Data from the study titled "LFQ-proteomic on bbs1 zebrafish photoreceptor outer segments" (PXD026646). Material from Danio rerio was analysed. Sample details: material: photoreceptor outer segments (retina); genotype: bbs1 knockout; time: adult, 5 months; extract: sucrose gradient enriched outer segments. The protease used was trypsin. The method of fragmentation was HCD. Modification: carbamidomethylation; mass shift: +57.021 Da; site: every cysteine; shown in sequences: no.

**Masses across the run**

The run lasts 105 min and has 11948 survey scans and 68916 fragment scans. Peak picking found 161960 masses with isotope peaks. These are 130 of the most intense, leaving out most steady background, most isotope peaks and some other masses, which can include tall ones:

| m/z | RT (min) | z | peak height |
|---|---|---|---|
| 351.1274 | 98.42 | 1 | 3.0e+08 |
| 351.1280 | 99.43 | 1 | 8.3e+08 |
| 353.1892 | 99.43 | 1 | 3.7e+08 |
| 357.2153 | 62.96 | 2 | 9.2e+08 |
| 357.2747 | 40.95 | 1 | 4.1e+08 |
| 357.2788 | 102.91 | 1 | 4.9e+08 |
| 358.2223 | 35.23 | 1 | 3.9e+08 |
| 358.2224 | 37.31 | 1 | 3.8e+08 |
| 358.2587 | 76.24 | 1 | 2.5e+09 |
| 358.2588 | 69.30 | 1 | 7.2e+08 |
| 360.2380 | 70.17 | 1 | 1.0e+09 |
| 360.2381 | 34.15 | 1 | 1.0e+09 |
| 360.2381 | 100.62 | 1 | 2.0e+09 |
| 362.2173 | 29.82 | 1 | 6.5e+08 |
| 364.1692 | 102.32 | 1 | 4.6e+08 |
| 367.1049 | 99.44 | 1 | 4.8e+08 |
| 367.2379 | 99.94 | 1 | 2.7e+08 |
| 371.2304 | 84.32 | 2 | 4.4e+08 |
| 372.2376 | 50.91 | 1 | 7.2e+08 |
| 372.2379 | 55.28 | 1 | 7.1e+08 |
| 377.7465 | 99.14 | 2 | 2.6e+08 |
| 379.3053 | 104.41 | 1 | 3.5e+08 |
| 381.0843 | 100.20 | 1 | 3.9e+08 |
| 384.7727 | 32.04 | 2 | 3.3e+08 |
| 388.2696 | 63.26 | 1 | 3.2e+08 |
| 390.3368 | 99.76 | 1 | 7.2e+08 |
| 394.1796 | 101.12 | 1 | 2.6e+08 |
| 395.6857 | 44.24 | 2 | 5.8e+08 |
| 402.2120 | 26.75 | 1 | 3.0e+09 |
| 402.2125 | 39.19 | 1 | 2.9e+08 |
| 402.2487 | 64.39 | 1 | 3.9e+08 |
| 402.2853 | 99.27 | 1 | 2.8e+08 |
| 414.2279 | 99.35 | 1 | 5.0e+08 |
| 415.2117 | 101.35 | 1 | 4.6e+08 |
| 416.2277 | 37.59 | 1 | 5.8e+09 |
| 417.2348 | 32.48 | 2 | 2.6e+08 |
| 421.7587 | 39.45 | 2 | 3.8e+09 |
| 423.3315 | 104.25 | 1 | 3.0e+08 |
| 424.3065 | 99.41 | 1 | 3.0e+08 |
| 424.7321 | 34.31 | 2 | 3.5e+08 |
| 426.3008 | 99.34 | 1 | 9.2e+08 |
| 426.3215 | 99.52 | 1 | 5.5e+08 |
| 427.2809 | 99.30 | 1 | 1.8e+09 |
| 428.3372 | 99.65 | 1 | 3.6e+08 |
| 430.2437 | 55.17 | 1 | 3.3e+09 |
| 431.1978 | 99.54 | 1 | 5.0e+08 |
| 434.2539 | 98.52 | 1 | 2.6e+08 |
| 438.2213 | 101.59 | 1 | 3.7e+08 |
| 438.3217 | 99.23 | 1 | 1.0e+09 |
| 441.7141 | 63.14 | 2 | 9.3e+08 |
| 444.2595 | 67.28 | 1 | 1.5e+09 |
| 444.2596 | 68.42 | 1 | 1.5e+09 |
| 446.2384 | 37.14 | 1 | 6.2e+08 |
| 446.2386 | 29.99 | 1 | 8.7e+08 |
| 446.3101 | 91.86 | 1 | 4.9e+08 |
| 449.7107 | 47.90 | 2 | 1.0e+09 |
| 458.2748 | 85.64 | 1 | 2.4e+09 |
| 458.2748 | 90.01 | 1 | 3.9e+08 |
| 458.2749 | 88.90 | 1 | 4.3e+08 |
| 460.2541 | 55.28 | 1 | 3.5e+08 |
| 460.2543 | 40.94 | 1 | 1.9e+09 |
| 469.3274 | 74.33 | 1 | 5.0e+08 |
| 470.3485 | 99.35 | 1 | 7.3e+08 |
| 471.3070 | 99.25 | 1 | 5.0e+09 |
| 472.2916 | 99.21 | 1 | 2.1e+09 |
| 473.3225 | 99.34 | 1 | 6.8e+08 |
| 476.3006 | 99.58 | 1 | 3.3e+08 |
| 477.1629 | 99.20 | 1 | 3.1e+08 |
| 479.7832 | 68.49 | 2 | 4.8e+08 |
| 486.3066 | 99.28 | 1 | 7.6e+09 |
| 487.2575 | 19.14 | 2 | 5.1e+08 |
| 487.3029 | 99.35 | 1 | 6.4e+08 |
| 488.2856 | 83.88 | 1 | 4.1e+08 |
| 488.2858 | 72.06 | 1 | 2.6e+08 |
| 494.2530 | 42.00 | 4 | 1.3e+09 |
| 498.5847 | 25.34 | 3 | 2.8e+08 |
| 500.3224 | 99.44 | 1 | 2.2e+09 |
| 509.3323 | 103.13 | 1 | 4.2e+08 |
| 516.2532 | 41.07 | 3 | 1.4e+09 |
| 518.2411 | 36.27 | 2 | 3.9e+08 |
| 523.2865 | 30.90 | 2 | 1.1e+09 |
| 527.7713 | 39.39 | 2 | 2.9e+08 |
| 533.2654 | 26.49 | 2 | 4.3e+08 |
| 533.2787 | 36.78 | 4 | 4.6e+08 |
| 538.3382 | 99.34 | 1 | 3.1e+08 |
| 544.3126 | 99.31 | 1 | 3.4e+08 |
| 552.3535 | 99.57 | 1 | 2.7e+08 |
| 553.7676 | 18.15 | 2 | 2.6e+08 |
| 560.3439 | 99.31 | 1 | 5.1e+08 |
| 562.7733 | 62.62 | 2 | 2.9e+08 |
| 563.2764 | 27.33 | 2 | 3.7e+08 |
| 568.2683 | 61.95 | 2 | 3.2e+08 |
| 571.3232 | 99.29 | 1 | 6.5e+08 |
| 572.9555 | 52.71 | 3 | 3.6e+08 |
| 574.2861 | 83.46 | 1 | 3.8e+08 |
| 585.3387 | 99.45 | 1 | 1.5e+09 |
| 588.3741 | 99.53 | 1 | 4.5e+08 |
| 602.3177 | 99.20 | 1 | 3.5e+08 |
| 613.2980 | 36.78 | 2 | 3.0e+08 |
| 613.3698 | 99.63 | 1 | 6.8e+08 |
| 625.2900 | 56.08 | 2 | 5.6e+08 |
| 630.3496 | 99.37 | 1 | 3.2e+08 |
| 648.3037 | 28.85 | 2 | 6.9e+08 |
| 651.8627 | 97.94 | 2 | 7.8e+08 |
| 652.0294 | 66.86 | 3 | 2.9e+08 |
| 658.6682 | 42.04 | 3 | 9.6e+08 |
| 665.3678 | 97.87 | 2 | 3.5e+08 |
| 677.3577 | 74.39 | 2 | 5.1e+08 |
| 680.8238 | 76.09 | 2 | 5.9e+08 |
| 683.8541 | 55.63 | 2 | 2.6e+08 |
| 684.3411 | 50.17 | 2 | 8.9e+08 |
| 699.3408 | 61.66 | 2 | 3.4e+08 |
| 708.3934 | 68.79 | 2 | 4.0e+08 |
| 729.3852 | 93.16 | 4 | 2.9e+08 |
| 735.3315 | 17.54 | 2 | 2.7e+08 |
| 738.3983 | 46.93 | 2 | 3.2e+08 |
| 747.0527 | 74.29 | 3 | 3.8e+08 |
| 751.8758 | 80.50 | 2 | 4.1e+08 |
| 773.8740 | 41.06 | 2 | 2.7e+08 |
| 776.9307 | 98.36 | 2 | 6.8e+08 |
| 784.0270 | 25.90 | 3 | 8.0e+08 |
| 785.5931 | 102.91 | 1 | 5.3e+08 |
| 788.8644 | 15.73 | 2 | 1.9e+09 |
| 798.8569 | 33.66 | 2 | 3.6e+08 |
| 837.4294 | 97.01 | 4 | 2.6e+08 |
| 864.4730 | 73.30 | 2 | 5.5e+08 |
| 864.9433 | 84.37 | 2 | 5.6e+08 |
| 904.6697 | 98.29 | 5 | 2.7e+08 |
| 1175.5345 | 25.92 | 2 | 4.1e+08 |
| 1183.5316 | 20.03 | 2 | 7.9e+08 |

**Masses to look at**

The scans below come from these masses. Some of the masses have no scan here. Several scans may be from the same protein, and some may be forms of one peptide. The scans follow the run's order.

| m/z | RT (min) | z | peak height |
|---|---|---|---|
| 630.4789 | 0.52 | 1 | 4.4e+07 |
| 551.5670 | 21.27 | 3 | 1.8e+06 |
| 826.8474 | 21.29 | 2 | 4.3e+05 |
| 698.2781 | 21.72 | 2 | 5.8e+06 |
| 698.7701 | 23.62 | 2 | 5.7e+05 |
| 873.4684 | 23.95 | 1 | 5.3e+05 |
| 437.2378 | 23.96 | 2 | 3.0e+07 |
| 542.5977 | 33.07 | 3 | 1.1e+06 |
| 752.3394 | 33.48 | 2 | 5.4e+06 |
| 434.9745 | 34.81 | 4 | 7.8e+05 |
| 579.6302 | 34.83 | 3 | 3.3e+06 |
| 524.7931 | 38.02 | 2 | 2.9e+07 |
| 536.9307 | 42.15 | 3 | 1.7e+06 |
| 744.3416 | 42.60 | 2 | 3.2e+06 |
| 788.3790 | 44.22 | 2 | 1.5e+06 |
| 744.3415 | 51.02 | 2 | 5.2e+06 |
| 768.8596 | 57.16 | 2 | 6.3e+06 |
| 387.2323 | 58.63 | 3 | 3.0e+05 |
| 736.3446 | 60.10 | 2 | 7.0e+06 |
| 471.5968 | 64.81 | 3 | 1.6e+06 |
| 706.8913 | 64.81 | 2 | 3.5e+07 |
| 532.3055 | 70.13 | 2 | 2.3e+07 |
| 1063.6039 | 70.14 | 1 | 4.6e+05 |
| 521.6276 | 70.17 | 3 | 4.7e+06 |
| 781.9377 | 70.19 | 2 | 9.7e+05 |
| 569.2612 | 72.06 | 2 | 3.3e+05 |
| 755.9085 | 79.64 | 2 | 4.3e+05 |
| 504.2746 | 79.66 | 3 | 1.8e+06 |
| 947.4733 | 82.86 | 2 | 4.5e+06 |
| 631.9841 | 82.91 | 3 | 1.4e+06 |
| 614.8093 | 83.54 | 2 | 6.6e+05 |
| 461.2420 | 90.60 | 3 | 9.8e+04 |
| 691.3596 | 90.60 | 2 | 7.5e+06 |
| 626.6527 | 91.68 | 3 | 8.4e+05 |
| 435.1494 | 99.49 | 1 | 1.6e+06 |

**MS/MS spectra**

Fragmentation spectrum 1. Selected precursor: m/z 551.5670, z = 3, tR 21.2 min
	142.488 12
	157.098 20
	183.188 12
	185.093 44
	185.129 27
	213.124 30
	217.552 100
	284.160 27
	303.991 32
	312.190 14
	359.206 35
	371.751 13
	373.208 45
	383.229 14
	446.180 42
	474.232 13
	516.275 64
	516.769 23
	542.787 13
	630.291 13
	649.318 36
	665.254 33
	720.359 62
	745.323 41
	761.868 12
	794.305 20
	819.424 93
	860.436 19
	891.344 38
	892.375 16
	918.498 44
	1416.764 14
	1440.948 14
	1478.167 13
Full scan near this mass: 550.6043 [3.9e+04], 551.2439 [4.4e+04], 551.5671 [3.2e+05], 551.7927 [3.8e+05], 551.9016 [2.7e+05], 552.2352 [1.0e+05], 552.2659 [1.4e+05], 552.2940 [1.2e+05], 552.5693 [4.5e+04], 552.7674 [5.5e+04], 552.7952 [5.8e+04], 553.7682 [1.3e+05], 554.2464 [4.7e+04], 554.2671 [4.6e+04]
Peptide: EKFDQNPEDCDQK
Confidence: 0.90
Assigned peaks:
446.180 → y7^2+
630.291 → b5-H2O
665.254 → y5
745.323 → b6-NH3
794.305 → y6
891.344 → y7

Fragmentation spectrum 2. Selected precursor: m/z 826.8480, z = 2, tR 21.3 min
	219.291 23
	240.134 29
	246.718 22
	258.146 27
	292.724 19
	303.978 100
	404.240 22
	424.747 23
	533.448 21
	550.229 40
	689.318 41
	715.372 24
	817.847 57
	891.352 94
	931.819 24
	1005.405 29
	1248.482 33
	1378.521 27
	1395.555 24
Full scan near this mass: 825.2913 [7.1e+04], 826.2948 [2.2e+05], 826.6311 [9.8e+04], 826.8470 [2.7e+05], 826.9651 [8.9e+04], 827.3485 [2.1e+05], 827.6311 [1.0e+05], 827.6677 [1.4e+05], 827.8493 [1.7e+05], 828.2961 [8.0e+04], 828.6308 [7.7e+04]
Peptide: EKFDQNPEDCDQK
Confidence: 0.99
Assigned peaks:
240.134 → b2-H2O
258.146 → b2
550.229 → y4
817.847 → parent-H2O^2+
891.352 → y7
1005.405 → y8
1248.482 → y10
1378.521 → b11
1395.555 → y11

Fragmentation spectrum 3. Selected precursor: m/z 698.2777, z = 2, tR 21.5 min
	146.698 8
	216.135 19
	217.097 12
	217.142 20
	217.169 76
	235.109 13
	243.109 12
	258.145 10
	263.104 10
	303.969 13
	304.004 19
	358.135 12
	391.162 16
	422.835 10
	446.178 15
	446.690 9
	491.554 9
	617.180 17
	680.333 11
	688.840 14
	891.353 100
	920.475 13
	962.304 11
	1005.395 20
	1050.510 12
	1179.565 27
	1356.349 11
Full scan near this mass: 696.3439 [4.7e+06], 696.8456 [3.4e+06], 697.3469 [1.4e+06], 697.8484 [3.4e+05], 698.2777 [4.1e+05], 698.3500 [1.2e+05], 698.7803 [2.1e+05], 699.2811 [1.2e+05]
Peptide: FDQNPEDCDQK
Confidence: 0.90
Assigned peaks:
235.109 → a2
258.145 → y2-NH3
263.104 → b2
358.135 → int DQN
391.162 → b3
446.178 → y7^2+
891.353 → y7
1005.395 → y8

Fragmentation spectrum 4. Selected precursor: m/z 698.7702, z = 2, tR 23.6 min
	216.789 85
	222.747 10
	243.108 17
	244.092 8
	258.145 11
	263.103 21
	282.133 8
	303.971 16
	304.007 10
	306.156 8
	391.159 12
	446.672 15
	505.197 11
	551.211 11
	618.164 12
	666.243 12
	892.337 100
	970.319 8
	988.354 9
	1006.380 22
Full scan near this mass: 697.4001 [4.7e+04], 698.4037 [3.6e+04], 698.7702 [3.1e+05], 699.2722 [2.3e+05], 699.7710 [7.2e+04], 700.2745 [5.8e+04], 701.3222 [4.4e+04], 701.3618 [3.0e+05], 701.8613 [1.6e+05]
Against scan 3, the neutral mass is about 0.99 Da heavier. Recurring here: that scan's b2 and b3. Shifted by that mass, divided by the ion's charge: that scan's y7 to 892.337, y7^2+ to 446.672, y8 to 1006.380.
Peptide: FDQNPEDCDQ[+0.9840]K
Confidence: 0.95
Assigned peaks:
243.108 → int QN
244.092 → int DQ
258.145 → y2-H2O
263.103 → b2
391.159 → b3
446.672 → y7^2+
505.197 → b4
551.211 → y4
666.243 → y5
892.337 → y7
988.354 → b8-H2O
1006.380 → y8

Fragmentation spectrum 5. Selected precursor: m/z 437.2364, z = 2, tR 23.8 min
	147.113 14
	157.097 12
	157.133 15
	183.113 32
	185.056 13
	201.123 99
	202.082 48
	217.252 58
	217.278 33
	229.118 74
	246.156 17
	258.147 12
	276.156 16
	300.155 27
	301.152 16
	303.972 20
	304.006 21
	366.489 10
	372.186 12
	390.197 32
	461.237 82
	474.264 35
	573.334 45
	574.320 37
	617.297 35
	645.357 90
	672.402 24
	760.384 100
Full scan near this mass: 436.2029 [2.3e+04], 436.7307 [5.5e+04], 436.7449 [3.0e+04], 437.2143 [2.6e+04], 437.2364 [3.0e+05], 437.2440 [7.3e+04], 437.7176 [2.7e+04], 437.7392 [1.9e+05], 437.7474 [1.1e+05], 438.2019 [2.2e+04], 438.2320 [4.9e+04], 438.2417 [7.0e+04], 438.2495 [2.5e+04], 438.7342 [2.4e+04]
Peptide: IDAIANEK
Confidence: 0.99
Assigned peaks:
147.113 → y1
201.123 → a2
229.118 → b2
258.147 → y2-H2O
276.156 → y2
300.155 → b3
372.186 → y3-H2O
390.197 → y3
461.237 → y4
574.320 → y5
645.357 → y6
760.384 → y7

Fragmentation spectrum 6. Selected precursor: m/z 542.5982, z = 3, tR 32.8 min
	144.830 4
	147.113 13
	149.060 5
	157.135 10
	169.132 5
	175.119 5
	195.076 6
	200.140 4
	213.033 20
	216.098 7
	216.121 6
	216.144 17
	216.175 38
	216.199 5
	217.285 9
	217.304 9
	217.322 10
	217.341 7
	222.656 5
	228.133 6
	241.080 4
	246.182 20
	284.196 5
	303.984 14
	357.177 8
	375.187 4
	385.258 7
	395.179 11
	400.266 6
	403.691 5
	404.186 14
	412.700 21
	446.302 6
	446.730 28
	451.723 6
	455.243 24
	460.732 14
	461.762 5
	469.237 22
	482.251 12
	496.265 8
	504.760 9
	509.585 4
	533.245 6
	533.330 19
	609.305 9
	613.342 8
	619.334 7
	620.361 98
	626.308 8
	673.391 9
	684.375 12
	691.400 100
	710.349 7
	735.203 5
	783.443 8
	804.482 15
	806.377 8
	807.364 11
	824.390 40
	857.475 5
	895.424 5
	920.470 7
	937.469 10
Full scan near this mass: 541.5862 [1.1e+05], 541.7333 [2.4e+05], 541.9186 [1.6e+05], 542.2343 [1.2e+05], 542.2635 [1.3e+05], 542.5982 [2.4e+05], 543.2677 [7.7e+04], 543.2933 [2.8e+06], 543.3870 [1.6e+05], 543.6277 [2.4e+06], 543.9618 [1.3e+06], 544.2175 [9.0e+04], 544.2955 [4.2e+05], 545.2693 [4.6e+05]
Peptide: EEEM[+15.9949]VAHVANNPIR with an M+1 precursor
Confidence: 0.75
Assigned peaks:
175.119 → y1
241.080 → b2-H2O
385.258 → y3
496.265 → y9^2+
613.342 → y5
619.334 → y11^2+
684.375 → y6
783.443 → y7

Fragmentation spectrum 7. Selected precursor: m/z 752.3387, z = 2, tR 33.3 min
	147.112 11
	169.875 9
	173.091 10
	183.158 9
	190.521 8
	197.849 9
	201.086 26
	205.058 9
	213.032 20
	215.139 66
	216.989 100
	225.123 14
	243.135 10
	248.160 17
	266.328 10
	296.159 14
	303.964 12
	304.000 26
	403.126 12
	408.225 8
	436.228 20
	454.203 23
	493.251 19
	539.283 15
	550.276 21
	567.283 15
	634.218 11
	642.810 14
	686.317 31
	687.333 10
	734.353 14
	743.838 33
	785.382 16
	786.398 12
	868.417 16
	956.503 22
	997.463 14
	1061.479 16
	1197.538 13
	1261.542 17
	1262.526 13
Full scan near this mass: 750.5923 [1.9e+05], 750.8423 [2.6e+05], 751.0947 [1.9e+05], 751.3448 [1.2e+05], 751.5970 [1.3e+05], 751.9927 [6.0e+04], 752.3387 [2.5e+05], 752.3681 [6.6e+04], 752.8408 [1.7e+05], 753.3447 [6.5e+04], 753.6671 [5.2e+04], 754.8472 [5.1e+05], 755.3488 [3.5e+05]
Peptide: EIAEEM[+15.9949]VM[+15.9949]YQTK
Confidence: 0.99
Assigned peaks:
147.112 → y1
215.139 → a2
225.123 → b2-H2O
243.135 → b2
248.160 → y2
296.159 → b3-H2O
539.283 → y4
686.317 → y5
743.838 → parent-NH3^2+
785.382 → y6
868.417 → y7-CH4SO
997.463 → y8-CH4SO
1061.479 → y8
1197.538 → y10-CH4SO
1261.542 → y10

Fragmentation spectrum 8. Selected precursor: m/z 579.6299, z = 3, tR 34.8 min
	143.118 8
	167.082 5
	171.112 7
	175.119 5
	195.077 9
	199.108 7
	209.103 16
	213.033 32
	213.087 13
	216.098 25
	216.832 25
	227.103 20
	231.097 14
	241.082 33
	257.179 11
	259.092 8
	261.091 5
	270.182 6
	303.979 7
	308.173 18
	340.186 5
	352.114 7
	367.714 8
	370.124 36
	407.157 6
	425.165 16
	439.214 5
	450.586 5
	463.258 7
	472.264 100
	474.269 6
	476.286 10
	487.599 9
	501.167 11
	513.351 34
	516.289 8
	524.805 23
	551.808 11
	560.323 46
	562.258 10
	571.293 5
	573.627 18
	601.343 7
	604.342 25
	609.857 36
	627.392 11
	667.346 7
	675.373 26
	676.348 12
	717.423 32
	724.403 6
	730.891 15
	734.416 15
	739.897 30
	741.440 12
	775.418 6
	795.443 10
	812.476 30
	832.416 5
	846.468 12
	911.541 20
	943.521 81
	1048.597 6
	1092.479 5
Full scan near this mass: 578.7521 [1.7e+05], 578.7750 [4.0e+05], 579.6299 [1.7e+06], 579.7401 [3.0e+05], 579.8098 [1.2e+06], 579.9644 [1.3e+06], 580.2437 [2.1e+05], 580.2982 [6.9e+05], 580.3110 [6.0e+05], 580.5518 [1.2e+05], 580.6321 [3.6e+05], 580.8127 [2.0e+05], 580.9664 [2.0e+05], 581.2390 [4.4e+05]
Peptide: EEEMVAHVANNPIRK
Confidence: 0.99
Assigned peaks:
143.118 → int VA-CO
171.112 → int VA
209.103 → int AH
231.097 → a2
241.082 → b2-H2O
257.179 → y4^2+
259.092 → b2
261.091 → int EM
308.173 → int VAH
370.124 → b3-H2O
439.214 → int MVAH
450.586 → y12^3+
501.167 → b4-H2O
513.351 → y4
516.289 → y9-NH3^2+
524.805 → y9^2+
551.808 → y10-NH3^2+
560.323 → y10^2+
573.627 → parent-H2O^3+
601.343 → y11-NH3^2+
609.857 → y11^2+
627.392 → y5
675.373 → y12^2+
724.403 → y6-NH3
730.891 → y13-H2O^2+
739.897 → y13^2+
741.440 → y6
795.443 → y7-NH3
812.476 → y7
911.541 → y8
1048.597 → y9
1092.479 → b10-H2O

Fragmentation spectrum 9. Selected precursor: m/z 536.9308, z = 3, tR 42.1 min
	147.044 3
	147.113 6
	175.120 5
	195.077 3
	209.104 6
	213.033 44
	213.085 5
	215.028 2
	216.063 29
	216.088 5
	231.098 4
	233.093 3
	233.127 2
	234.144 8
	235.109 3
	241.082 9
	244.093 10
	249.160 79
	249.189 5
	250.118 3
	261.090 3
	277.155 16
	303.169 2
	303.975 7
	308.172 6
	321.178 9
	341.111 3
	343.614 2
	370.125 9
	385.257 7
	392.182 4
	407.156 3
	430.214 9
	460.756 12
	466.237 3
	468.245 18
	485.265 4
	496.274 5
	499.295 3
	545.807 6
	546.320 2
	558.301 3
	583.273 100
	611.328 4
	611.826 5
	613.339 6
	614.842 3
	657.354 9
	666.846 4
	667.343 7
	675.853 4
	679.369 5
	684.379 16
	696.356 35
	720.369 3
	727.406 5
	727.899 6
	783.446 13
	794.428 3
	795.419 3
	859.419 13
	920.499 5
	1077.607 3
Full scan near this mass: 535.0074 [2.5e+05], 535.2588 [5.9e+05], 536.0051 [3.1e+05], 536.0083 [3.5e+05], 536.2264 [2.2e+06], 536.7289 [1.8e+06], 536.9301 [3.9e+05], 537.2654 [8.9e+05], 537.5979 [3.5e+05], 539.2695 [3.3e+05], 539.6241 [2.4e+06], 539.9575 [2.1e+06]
Relative to scan 8, the neutral mass is about 128.10 Da lighter. Moved by the same mass: that scan's y4 to 385.257 (y3 here), y5 to 499.295 (y4 here), y6 to 613.339 (y5 here), y7 to 684.379 (y6 here), y8 to 783.446 (y7 here).
Peptide: EEEMVAHVANNPIR
Confidence: 0.99
Assigned peaks:
175.120 → y1
231.098 → a2
241.082 → b2-H2O
370.125 → b3-H2O
385.257 → y3
460.756 → y8^2+
496.274 → y9^2+
499.295 → y4
545.807 → y10^2+
611.328 → y11^2+
611.826 → y11^2+ isotope
613.339 → y5
666.846 → y12-H2O^2+
667.343 → y6-NH3
675.853 → y12^2+
684.379 → y6
783.446 → y7
920.499 → y8

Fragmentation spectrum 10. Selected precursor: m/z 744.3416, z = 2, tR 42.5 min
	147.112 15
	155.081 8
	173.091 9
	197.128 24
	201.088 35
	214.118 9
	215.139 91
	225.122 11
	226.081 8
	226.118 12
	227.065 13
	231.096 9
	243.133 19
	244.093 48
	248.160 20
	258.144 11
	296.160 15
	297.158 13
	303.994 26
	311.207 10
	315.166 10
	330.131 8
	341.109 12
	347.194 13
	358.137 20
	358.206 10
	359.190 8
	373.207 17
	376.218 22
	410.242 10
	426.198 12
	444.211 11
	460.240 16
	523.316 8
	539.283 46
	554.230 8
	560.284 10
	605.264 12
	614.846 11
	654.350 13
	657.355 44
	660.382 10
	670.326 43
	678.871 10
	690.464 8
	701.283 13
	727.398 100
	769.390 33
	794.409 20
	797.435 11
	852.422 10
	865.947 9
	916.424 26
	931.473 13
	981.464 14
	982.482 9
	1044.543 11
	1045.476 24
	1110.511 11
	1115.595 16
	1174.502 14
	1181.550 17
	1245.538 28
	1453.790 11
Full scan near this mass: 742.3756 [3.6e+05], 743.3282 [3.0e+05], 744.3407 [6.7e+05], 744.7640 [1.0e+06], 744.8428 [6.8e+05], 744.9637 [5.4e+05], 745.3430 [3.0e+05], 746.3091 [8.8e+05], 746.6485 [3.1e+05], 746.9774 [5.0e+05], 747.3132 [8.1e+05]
Relative to scan 7, the neutral mass is about 15.99 Da lighter. Shared peaks include scan 7's b2, y1, y2 and y4. Moved by the same mass: that scan's y5 to 670.326, y6 to 769.390, y8 to 1045.476, y10 to 1245.538.
Peptide: EIAEEM[+15.9949]VMYQTK
Confidence: 0.99
Assigned peaks:
147.112 → y1
215.139 → a2
225.122 → b2-H2O
243.133 → b2
248.160 → y2
296.160 → b3-H2O
330.131 → int AEE
358.206 → y3-H2O
359.190 → y3-NH3
376.218 → y3
539.283 → y4
670.326 → y5
701.283 → b6-H2O
769.390 → y6
852.422 → y7-CH4SO
916.424 → y7
981.464 → y8-CH4SO
1045.476 → y8
1110.511 → y9-CH4SO
1174.502 → y9
1181.550 → y10-CH4SO
1245.538 → y10

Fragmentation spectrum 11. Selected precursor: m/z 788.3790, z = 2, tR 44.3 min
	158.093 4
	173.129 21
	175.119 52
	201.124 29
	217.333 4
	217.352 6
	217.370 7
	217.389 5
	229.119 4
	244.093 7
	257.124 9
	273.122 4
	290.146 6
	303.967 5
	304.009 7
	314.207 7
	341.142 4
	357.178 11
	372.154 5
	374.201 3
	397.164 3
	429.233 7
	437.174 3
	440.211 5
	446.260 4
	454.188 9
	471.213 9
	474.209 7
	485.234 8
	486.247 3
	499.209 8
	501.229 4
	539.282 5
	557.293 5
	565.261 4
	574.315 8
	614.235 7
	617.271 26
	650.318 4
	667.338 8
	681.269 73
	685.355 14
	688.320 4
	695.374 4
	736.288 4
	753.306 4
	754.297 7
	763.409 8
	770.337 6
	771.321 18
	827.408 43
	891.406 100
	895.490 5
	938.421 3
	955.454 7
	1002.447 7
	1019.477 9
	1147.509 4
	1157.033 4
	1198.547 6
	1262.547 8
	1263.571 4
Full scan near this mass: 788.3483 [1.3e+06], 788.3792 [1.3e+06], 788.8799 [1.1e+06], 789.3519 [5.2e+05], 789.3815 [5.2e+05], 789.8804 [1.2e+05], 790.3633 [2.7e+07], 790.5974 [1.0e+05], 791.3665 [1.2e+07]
Peptide: TVLDQQPIPM[+15.9949]M[+15.9949]DR
Confidence: 0.99
Assigned peaks:
158.093 → y1-NH3
173.129 → a2
175.119 → y1
201.124 → b2
229.119 → int LD
244.093 → int DQ
257.124 → int QQ
273.122 → y2-NH3
290.146 → y2
314.207 → b3
357.178 → int LDQ
372.154 → int DQQ
429.233 → b4
437.174 → y3
485.234 → int LDQQ
501.229 → y8-H2O^2+
539.282 → b5-H2O
557.293 → b5
565.261 → y9-H2O^2+
617.271 → y5-CH4SO
667.338 → b6-H2O
681.269 → y5
685.355 → b6
688.320 → y11^2+
827.408 → y7-CH4SO
891.406 → y7
895.490 → b8
1002.447 → y8-NH3
1019.477 → y8
1147.509 → y9
1198.547 → y10-CH4SO
1262.547 → y10

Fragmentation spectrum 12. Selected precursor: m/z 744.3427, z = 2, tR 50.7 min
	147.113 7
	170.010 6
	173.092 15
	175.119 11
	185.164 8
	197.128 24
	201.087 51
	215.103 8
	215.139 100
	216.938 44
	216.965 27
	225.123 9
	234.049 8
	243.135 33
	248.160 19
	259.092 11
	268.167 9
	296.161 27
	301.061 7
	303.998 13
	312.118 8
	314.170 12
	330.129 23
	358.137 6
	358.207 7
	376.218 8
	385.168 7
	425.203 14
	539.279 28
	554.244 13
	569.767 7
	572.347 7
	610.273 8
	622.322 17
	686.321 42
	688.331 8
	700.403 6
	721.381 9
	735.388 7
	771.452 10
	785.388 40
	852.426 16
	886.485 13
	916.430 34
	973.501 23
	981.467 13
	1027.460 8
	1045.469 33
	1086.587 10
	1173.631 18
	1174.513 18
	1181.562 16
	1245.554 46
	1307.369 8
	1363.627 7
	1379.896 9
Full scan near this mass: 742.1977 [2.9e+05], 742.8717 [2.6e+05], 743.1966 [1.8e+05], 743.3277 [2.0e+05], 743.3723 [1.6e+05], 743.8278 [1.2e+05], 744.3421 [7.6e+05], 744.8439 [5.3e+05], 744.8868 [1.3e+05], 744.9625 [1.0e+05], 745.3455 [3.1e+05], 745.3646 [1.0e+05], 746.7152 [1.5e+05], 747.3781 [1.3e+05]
Same precursor as scan 10, but 8 min later. A modification may sit on another residue here, which would move the fragments between the two sites. The peaks in common include that scan's y1, y2, y3, y4, y7, y8, y9 and y10.
Peptide: EIAEEMVM[+15.9949]YQTK
Confidence: 0.99
Assigned peaks:
147.113 → y1
173.092 → int AE-CO
201.087 → int AE
215.139 → a2
225.123 → b2-H2O
243.135 → b2
248.160 → y2
259.092 → int EE
296.161 → b3-H2O
312.118 → int AEE-H2O
314.170 → b3
330.129 → int AEE
358.207 → y3-H2O
376.218 → y3
425.203 → b4-H2O
539.279 → y4
554.244 → b5-H2O
622.322 → y5-CH4SO
686.321 → y5
785.388 → y6
852.426 → y7-CH4SO
916.430 → y7
981.467 → y8-CH4SO
1027.460 → y8-H2O
1045.469 → y8
1174.513 → y9
1245.554 → y10

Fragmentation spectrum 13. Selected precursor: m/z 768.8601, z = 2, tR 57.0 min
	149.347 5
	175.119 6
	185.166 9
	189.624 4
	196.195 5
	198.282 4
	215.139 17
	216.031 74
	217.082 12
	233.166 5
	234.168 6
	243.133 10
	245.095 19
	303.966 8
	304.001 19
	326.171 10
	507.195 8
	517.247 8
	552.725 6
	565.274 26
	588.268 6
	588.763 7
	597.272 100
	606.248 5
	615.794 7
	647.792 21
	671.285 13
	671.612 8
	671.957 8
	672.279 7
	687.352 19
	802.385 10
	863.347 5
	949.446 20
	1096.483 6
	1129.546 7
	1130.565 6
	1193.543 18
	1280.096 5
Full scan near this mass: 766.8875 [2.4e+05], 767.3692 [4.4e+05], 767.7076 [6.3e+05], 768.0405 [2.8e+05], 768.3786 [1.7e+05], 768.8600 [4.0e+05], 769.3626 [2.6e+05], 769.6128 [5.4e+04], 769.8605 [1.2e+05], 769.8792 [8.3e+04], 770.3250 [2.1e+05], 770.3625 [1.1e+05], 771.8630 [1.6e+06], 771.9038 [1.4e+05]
Peptide: EITPM[+15.9949]FDGLNNNR
Confidence: 0.99
Assigned peaks:
175.119 → y1
215.139 → a2
243.133 → b2
245.095 → int PM[+15.9949]
326.171 → b3-H2O
517.247 → y4
565.274 → y10-CH4SO^2+
588.268 → b5
588.763 → y10-NH3^2+
597.272 → y10^2+
615.794 → y11-CH4SO^2+
647.792 → y11^2+
687.352 → y6
802.385 → y7
949.446 → y8
1096.483 → y9
1193.543 → y10

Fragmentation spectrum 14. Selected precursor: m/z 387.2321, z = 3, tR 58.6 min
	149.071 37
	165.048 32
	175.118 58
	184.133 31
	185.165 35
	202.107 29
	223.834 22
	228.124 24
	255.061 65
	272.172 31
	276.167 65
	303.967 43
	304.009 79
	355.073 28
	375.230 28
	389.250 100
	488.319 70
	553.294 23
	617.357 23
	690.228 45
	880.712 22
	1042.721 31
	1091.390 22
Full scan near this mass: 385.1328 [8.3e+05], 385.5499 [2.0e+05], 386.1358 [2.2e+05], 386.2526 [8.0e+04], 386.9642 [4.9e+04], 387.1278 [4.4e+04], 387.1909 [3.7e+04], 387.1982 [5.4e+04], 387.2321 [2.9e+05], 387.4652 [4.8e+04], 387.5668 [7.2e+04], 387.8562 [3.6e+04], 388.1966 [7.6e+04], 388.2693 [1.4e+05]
Peptide: FKVPAEVLTR
Confidence: 0.99
Assigned peaks:
175.118 → y1
272.172 → b5^2+
276.167 → b2
389.250 → y3
488.319 → y4
617.357 → y5

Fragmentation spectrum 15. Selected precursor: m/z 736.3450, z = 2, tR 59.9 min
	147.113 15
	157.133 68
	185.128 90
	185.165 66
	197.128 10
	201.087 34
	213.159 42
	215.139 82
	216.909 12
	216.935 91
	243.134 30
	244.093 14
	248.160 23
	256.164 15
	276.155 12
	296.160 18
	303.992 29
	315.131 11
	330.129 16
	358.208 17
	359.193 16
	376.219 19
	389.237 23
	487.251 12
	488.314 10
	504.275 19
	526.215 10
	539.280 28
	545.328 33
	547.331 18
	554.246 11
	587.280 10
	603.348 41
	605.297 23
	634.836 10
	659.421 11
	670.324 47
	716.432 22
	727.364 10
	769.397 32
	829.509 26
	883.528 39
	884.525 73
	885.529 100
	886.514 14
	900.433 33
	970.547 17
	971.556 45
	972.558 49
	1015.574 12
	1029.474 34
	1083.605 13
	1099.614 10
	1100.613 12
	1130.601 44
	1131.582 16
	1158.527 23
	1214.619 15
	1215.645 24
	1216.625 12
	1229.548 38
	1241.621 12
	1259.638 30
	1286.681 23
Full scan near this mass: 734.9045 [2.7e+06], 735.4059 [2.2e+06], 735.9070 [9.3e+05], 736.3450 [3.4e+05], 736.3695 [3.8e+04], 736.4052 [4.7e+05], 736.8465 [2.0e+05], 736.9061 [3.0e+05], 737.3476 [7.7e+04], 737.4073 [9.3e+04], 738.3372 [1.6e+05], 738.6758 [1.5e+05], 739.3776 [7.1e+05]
Relative to scan 10, this peptide measures about 15.99 Da lighter. Recurring here: scan 10's b2, y1, y2, y3, y4, y5 and y6. Shifted by that mass: that scan's y7 to 900.433, y8 to 1029.474, y9 to 1158.527, y10 to 1229.548.
Peptide: EIAEEMVMYQTK
Confidence: 0.99
Assigned peaks:
147.113 → y1
215.139 → a2
243.134 → b2
248.160 → y2
296.160 → b3-H2O
330.129 → int AEE
358.208 → y3-H2O
359.193 → y3-NH3
376.219 → y3
539.280 → y4
554.246 → b5-H2O
670.324 → y5
769.397 → y6
900.433 → y7
1029.474 → y8
1158.527 → y9
1229.548 → y10
Likely also present: VLEDGELLVQQTK/2 at m/z 736.40, with b2 213.159, y4 504.275, y5 603.348, y6 716.432, y7 829.509, y9 1015.574, y10 1130.601

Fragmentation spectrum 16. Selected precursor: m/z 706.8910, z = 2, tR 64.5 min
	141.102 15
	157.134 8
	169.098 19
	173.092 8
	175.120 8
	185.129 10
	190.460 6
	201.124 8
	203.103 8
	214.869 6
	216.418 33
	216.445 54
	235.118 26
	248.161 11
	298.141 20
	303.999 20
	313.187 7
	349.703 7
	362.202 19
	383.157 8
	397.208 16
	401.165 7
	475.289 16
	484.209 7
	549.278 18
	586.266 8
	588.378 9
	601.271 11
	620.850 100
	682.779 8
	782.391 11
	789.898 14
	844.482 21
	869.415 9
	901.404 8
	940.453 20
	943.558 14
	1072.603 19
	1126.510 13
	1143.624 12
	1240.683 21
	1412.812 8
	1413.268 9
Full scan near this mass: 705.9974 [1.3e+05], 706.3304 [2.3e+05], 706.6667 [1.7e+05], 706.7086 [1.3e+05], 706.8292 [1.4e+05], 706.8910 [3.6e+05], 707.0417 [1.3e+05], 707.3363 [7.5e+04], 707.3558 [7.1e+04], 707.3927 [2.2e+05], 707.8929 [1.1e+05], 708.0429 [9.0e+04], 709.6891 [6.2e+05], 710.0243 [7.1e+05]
Peptide: ATPAEVQQILNTK
Confidence: 0.99
Assigned peaks:
173.092 → b2
248.161 → y2
298.141 → int PAE
362.202 → y3
397.208 → int PAEV
475.289 → y4
588.378 → y5
620.850 → y11^2+
844.482 → y7
943.558 → y8
1072.603 → y9
1143.624 → y10
1240.683 → y11

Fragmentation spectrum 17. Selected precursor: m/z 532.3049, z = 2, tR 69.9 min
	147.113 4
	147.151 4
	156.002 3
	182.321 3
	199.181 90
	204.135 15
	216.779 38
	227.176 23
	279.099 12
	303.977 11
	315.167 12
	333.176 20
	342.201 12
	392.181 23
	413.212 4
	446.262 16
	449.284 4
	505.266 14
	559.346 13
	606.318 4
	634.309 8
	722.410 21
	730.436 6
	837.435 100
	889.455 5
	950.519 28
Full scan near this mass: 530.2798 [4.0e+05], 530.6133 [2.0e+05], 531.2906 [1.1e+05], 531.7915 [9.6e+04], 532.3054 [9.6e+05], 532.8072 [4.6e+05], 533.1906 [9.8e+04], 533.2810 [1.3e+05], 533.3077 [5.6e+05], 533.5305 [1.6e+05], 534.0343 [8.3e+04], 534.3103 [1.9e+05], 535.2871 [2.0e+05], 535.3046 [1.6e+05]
Peptide: IIDYLLEGK
Confidence: 0.99
Assigned peaks:
147.113 → y1
199.181 → a2
204.135 → y2
227.176 → b2
279.099 → int DY
315.167 → y3-H2O
333.176 → y3
342.201 → b3
392.181 → int IDY
446.262 → y4
505.266 → b4
559.346 → y5
722.410 → y6
837.435 → y7
950.519 → y8

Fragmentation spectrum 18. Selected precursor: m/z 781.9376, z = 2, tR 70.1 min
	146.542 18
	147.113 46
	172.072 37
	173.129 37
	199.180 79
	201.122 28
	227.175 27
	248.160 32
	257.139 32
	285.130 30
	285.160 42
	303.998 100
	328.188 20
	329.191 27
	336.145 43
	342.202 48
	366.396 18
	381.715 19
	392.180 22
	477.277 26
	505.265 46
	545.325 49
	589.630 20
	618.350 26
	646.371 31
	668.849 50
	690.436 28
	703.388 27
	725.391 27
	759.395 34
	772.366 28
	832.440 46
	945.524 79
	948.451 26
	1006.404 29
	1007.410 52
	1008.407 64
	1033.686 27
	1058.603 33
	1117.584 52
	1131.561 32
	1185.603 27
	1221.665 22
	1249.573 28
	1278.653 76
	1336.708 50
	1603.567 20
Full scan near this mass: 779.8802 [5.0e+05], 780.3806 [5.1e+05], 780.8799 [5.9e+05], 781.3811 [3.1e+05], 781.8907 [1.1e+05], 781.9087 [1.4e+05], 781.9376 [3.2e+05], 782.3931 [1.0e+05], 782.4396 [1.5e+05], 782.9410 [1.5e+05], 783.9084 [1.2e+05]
Against scan 17, the neutral mass is about 499.27 Da heavier. Recurring here: that scan's b2, b3, b4 and y1. Shifted by that mass: scan 17's y2 to 703.388 (y6 here), y3 to 832.440 (y7 here), y4 to 945.524 (y8 here), y5 to 1058.603 (y9 here), y6 to 1221.665 (y10 here).
Peptide: IIDYLLEGKEEIK
Confidence: 0.99
Assigned peaks:
147.113 → y1
199.180 → a2
227.175 → b2
342.202 → b3
392.180 → int IDY
505.265 → b4
618.350 → b5
646.371 → y5
668.849 → y11^2+
703.388 → y6
725.391 → y12^2+
832.440 → y7
945.524 → y8
1058.603 → y9
1221.665 → y10
1336.708 → y11

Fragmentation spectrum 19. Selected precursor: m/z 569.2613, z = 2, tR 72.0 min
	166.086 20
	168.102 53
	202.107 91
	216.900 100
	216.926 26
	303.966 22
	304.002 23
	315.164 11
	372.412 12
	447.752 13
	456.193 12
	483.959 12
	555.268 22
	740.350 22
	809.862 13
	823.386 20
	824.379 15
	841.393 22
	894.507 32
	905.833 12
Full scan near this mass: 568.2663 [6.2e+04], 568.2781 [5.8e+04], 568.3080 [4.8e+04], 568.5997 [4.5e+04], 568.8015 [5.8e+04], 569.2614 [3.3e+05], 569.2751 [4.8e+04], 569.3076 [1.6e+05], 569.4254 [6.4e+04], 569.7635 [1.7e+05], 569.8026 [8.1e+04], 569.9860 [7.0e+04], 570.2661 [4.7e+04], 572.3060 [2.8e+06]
Peptide: HGFNVGQTMF
Confidence: 0.99
Assigned peaks:
166.086 → y1
456.193 → b4
555.268 → b5
740.350 → b7
823.386 → b8-H2O
824.379 → b8-NH3
841.393 → b8

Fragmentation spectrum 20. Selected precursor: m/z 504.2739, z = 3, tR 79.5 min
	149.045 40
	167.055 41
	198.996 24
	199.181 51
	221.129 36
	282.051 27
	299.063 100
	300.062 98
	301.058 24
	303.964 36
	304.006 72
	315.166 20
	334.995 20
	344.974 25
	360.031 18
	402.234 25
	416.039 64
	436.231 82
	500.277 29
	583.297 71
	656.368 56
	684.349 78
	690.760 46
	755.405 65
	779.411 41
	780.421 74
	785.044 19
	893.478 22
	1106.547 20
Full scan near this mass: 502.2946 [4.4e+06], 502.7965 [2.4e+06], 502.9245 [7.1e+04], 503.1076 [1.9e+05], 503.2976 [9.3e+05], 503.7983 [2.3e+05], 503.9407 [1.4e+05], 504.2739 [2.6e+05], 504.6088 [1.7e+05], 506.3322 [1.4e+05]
Peptide: KEEIVGVATFFNR with an M+1 precursor
Confidence: 0.90
Assigned peaks:
436.231 → y3
500.277 → b4
583.297 → y4
656.368 → b6
684.349 → y5
755.405 → parent^2+
893.478 → y8-H2O

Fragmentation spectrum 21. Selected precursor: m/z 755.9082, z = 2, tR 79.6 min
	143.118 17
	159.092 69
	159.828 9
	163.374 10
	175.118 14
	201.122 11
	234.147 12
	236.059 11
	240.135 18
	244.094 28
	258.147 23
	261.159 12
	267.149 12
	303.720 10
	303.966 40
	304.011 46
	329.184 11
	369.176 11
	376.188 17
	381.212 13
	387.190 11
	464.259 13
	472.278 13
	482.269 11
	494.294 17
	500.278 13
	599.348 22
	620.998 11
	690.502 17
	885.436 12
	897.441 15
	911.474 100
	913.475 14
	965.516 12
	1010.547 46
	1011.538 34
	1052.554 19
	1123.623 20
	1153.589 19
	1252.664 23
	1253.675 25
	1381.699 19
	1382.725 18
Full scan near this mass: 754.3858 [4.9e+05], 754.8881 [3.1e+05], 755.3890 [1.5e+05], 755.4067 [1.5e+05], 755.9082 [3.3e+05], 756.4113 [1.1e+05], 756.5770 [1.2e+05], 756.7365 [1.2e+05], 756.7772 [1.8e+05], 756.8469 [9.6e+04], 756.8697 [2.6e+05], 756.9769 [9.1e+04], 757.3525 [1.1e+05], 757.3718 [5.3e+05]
Peptide: KEEIVGVATFFNR with an M+1 precursor
Confidence: 0.99
Assigned peaks:
175.118 → y1
240.135 → b2-H2O
258.147 → b2
329.184 → int GVAT
369.176 → b3-H2O
387.190 → b3
464.259 → b9^2+
472.278 → a4
482.269 → b4-H2O
500.278 → b4
599.348 → b5
911.474 → y8
1010.547 → y9
1123.623 → y10
1252.664 → y11
1253.675 → y11 isotope
1381.699 → y12

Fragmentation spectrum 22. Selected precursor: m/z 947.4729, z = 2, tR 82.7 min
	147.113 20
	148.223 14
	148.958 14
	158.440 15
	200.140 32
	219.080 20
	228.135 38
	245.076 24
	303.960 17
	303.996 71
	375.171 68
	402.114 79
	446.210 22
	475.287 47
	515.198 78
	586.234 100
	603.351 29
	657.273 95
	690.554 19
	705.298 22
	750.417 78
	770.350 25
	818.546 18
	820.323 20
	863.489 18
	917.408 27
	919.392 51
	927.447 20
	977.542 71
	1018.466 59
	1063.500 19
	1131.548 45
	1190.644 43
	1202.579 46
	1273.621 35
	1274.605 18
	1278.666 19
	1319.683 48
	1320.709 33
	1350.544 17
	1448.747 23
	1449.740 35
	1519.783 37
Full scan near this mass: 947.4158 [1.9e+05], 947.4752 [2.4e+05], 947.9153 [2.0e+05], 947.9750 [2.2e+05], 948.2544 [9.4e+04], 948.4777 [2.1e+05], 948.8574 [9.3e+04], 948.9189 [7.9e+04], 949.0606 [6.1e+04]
Peptide: NLM[+15.9949]AEENVNIFQSLQK
Confidence: 0.99
Assigned peaks:
147.113 → y1
200.140 → a2
228.135 → b2
375.171 → b3
446.210 → b4
475.287 → y4
603.351 → y5
750.417 → y6
863.489 → y7
917.408 → b8
977.542 → y8
1190.644 → y10
1319.683 → y11
1448.747 → y12
1449.740 → y12 isotope
1519.783 → y13

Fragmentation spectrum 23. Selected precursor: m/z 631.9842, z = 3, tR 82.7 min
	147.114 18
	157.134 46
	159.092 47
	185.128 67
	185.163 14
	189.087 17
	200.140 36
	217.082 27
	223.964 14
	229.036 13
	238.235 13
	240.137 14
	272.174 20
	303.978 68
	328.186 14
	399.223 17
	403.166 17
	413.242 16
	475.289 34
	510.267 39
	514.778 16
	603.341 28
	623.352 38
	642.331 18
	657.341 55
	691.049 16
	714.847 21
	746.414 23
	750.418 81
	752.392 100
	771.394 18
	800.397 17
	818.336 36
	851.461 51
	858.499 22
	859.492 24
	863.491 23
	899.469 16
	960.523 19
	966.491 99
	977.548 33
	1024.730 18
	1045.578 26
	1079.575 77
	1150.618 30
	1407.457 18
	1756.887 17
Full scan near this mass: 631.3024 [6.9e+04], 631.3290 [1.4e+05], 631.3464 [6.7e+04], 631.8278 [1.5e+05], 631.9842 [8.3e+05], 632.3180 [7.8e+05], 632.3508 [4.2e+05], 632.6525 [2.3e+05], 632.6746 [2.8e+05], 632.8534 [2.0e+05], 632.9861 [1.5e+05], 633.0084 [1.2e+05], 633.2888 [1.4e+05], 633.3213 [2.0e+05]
The same neutral mass as scan 22, in a different charge state and at about the same time. Shared peaks include scan 22's y1, y4, y5, y6, y7 and y8.
Peptide: NLM[+15.9949]AEENVNIFQSLQK
Confidence: 0.90
Assigned peaks:
147.114 → y1
200.140 → a2
475.289 → y4
603.341 → y5
750.418 → y6
818.336 → b7
863.491 → y7
960.523 → y8-NH3
977.548 → y8
Likely also present: LALDVEIATYR/2 at m/z 632.35, with b2 185.128, b4 413.242, y4 510.267, y5 623.352, y6 752.392, y7 851.461, y8 966.491, y9 1079.575, y10 1150.618

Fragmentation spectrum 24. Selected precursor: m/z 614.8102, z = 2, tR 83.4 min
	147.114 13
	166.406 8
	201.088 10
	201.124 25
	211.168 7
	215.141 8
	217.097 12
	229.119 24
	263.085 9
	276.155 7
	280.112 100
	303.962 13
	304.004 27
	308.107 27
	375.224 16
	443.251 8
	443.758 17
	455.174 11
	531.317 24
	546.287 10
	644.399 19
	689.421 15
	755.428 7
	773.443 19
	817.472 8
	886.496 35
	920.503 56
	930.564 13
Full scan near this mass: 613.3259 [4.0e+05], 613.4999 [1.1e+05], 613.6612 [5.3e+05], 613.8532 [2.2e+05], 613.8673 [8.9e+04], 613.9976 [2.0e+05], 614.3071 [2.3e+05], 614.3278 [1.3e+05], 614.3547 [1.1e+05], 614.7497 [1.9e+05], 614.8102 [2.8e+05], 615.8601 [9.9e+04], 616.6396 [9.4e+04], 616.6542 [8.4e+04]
Peptide: CFFELGVVEK with an M+1 precursor
Confidence: 0.99
Assigned peaks:
147.114 → y1
201.124 → int VE-CO
229.119 → int VE
276.155 → y2
280.112 → a2
308.107 → b2
375.224 → y3
455.174 → b3
531.317 → y5
644.399 → y6
755.428 → y7-H2O
773.443 → y7
920.503 → y8

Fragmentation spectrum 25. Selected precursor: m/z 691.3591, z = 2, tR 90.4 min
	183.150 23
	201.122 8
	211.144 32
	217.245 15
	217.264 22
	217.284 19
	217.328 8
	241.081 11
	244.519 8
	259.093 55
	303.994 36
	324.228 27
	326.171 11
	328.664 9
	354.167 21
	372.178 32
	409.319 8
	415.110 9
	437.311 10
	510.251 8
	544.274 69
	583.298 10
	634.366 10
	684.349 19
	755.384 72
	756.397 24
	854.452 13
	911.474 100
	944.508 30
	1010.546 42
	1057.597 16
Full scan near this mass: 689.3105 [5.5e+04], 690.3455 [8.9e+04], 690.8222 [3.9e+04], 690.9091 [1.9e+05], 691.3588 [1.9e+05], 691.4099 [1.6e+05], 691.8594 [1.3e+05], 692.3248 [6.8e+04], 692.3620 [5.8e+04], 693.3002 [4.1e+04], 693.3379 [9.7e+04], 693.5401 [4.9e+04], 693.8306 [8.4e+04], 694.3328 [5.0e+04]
Peptide: EEIVGVATFFNR
Confidence: 0.99
Assigned peaks:
241.081 → b2-H2O
259.093 → b2
354.167 → b3-H2O
372.178 → b3
510.251 → b5-H2O
583.298 → y4
684.349 → y5
755.384 → y6
854.452 → y7
911.474 → y8
1010.546 → y9

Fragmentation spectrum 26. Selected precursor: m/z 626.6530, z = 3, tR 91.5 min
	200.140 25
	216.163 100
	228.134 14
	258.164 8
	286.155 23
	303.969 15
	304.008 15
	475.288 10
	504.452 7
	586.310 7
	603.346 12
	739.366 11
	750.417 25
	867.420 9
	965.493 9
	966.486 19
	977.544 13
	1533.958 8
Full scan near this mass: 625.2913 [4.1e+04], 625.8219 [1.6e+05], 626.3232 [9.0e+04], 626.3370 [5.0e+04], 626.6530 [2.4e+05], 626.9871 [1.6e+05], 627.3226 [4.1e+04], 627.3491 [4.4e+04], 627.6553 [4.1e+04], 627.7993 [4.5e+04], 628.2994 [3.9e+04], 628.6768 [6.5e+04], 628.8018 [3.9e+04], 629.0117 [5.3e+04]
Compared with scan 23, this peptide measures about 15.99 Da lighter. Recurring here: that scan's y4, y5, y6 and y8.
Peptide: NLMAEENVNIFQSLQK
Confidence: 0.90
Assigned peaks:
200.140 → a2
228.134 → b2
475.288 → y4
603.346 → y5
750.417 → y6
977.544 → y8

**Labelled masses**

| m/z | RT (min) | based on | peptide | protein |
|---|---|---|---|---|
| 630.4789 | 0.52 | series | probably an ethoxylated polymer, one of a series with steps of C2H4O | - |
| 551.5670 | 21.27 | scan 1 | EKFDQNPEDCDQK | pde6c |
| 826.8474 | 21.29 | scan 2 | EKFDQNPEDCDQK | pde6c |
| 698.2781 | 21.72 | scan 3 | FDQNPEDCDQK | pde6c |
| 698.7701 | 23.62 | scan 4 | FDQNPEDCDQ[+0.9840]K | pde6c |
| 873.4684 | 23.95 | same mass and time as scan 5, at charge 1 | IDAIANEK | pde6c |
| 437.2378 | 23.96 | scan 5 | IDAIANEK | pde6c |
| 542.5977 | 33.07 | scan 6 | EEEM[+15.9949]VAHVANNPIR with an M+1 precursor (uncertain) | pde6c, if the peptide is right |
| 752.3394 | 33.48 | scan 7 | EIAEEM[+15.9949]VM[+15.9949]YQTK | pde6c |
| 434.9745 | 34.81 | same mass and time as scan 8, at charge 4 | EEEMVAHVANNPIRK | pde6c |
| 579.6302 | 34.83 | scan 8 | EEEMVAHVANNPIRK | pde6c |
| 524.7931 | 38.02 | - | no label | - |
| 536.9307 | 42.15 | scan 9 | EEEMVAHVANNPIR | pde6c |
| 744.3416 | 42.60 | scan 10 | EIAEEM[+15.9949]VMYQTK | pde6c |
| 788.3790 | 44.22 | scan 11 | TVLDQQPIPM[+15.9949]M[+15.9949]DR | pde6c |
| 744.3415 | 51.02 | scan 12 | EIAEEMVM[+15.9949]YQTK | pde6c |
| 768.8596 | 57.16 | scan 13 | EITPM[+15.9949]FDGLNNNR | pde6c |
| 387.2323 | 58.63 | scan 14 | FKVPAEVLTR | pde6c |
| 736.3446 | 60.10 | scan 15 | EIAEEMVMYQTK | pde6c |
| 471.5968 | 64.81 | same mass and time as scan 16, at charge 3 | ATPAEVQQILNTK | pde6c |
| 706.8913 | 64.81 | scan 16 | ATPAEVQQILNTK | pde6c |
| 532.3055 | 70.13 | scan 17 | IIDYLLEGK | pde6c |
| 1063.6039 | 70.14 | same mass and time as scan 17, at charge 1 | IIDYLLEGK | pde6c |
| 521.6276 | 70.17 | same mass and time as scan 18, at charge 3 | IIDYLLEGKEEIK | pde6c |
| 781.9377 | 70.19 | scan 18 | IIDYLLEGKEEIK | pde6c |
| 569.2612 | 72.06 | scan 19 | HGFNVGQTMF | pde6c |
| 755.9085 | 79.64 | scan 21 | KEEIVGVATFFNR with an M+1 precursor | pde6c |
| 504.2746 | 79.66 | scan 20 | KEEIVGVATFFNR with an M+1 precursor | pde6c |
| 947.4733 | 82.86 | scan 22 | NLM[+15.9949]AEENVNIFQSLQK | pde6c |
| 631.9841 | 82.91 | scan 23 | NLM[+15.9949]AEENVNIFQSLQK | pde6c |
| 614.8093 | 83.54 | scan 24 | CFFELGVVEK with an M+1 precursor | pde6c |
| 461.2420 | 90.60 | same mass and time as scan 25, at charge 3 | EEIVGVATFFNR | pde6c |
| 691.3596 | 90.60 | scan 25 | EEIVGVATFFNR | pde6c |
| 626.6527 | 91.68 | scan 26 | NLMAEENVNIFQSLQK | pde6c |
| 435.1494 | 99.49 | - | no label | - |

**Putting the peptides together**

- Scans 1, 2, 3, 4, 5, 7, 8, 9, 10, 11, 12, 13, 14, 15, 16, 17, 18, 19, 20, 21, 22, 23, 24, 25 and 26: 17 peptides of Phosphodiesterase (pde6c, Q6P4P8). These scans cover residues 316-328, 392-404, 446-483, 523-542, 561-570, 635-650, 692-706, 749-761, 792-804 and 818-825 of its 852 residues. Scan 6 may belong here too.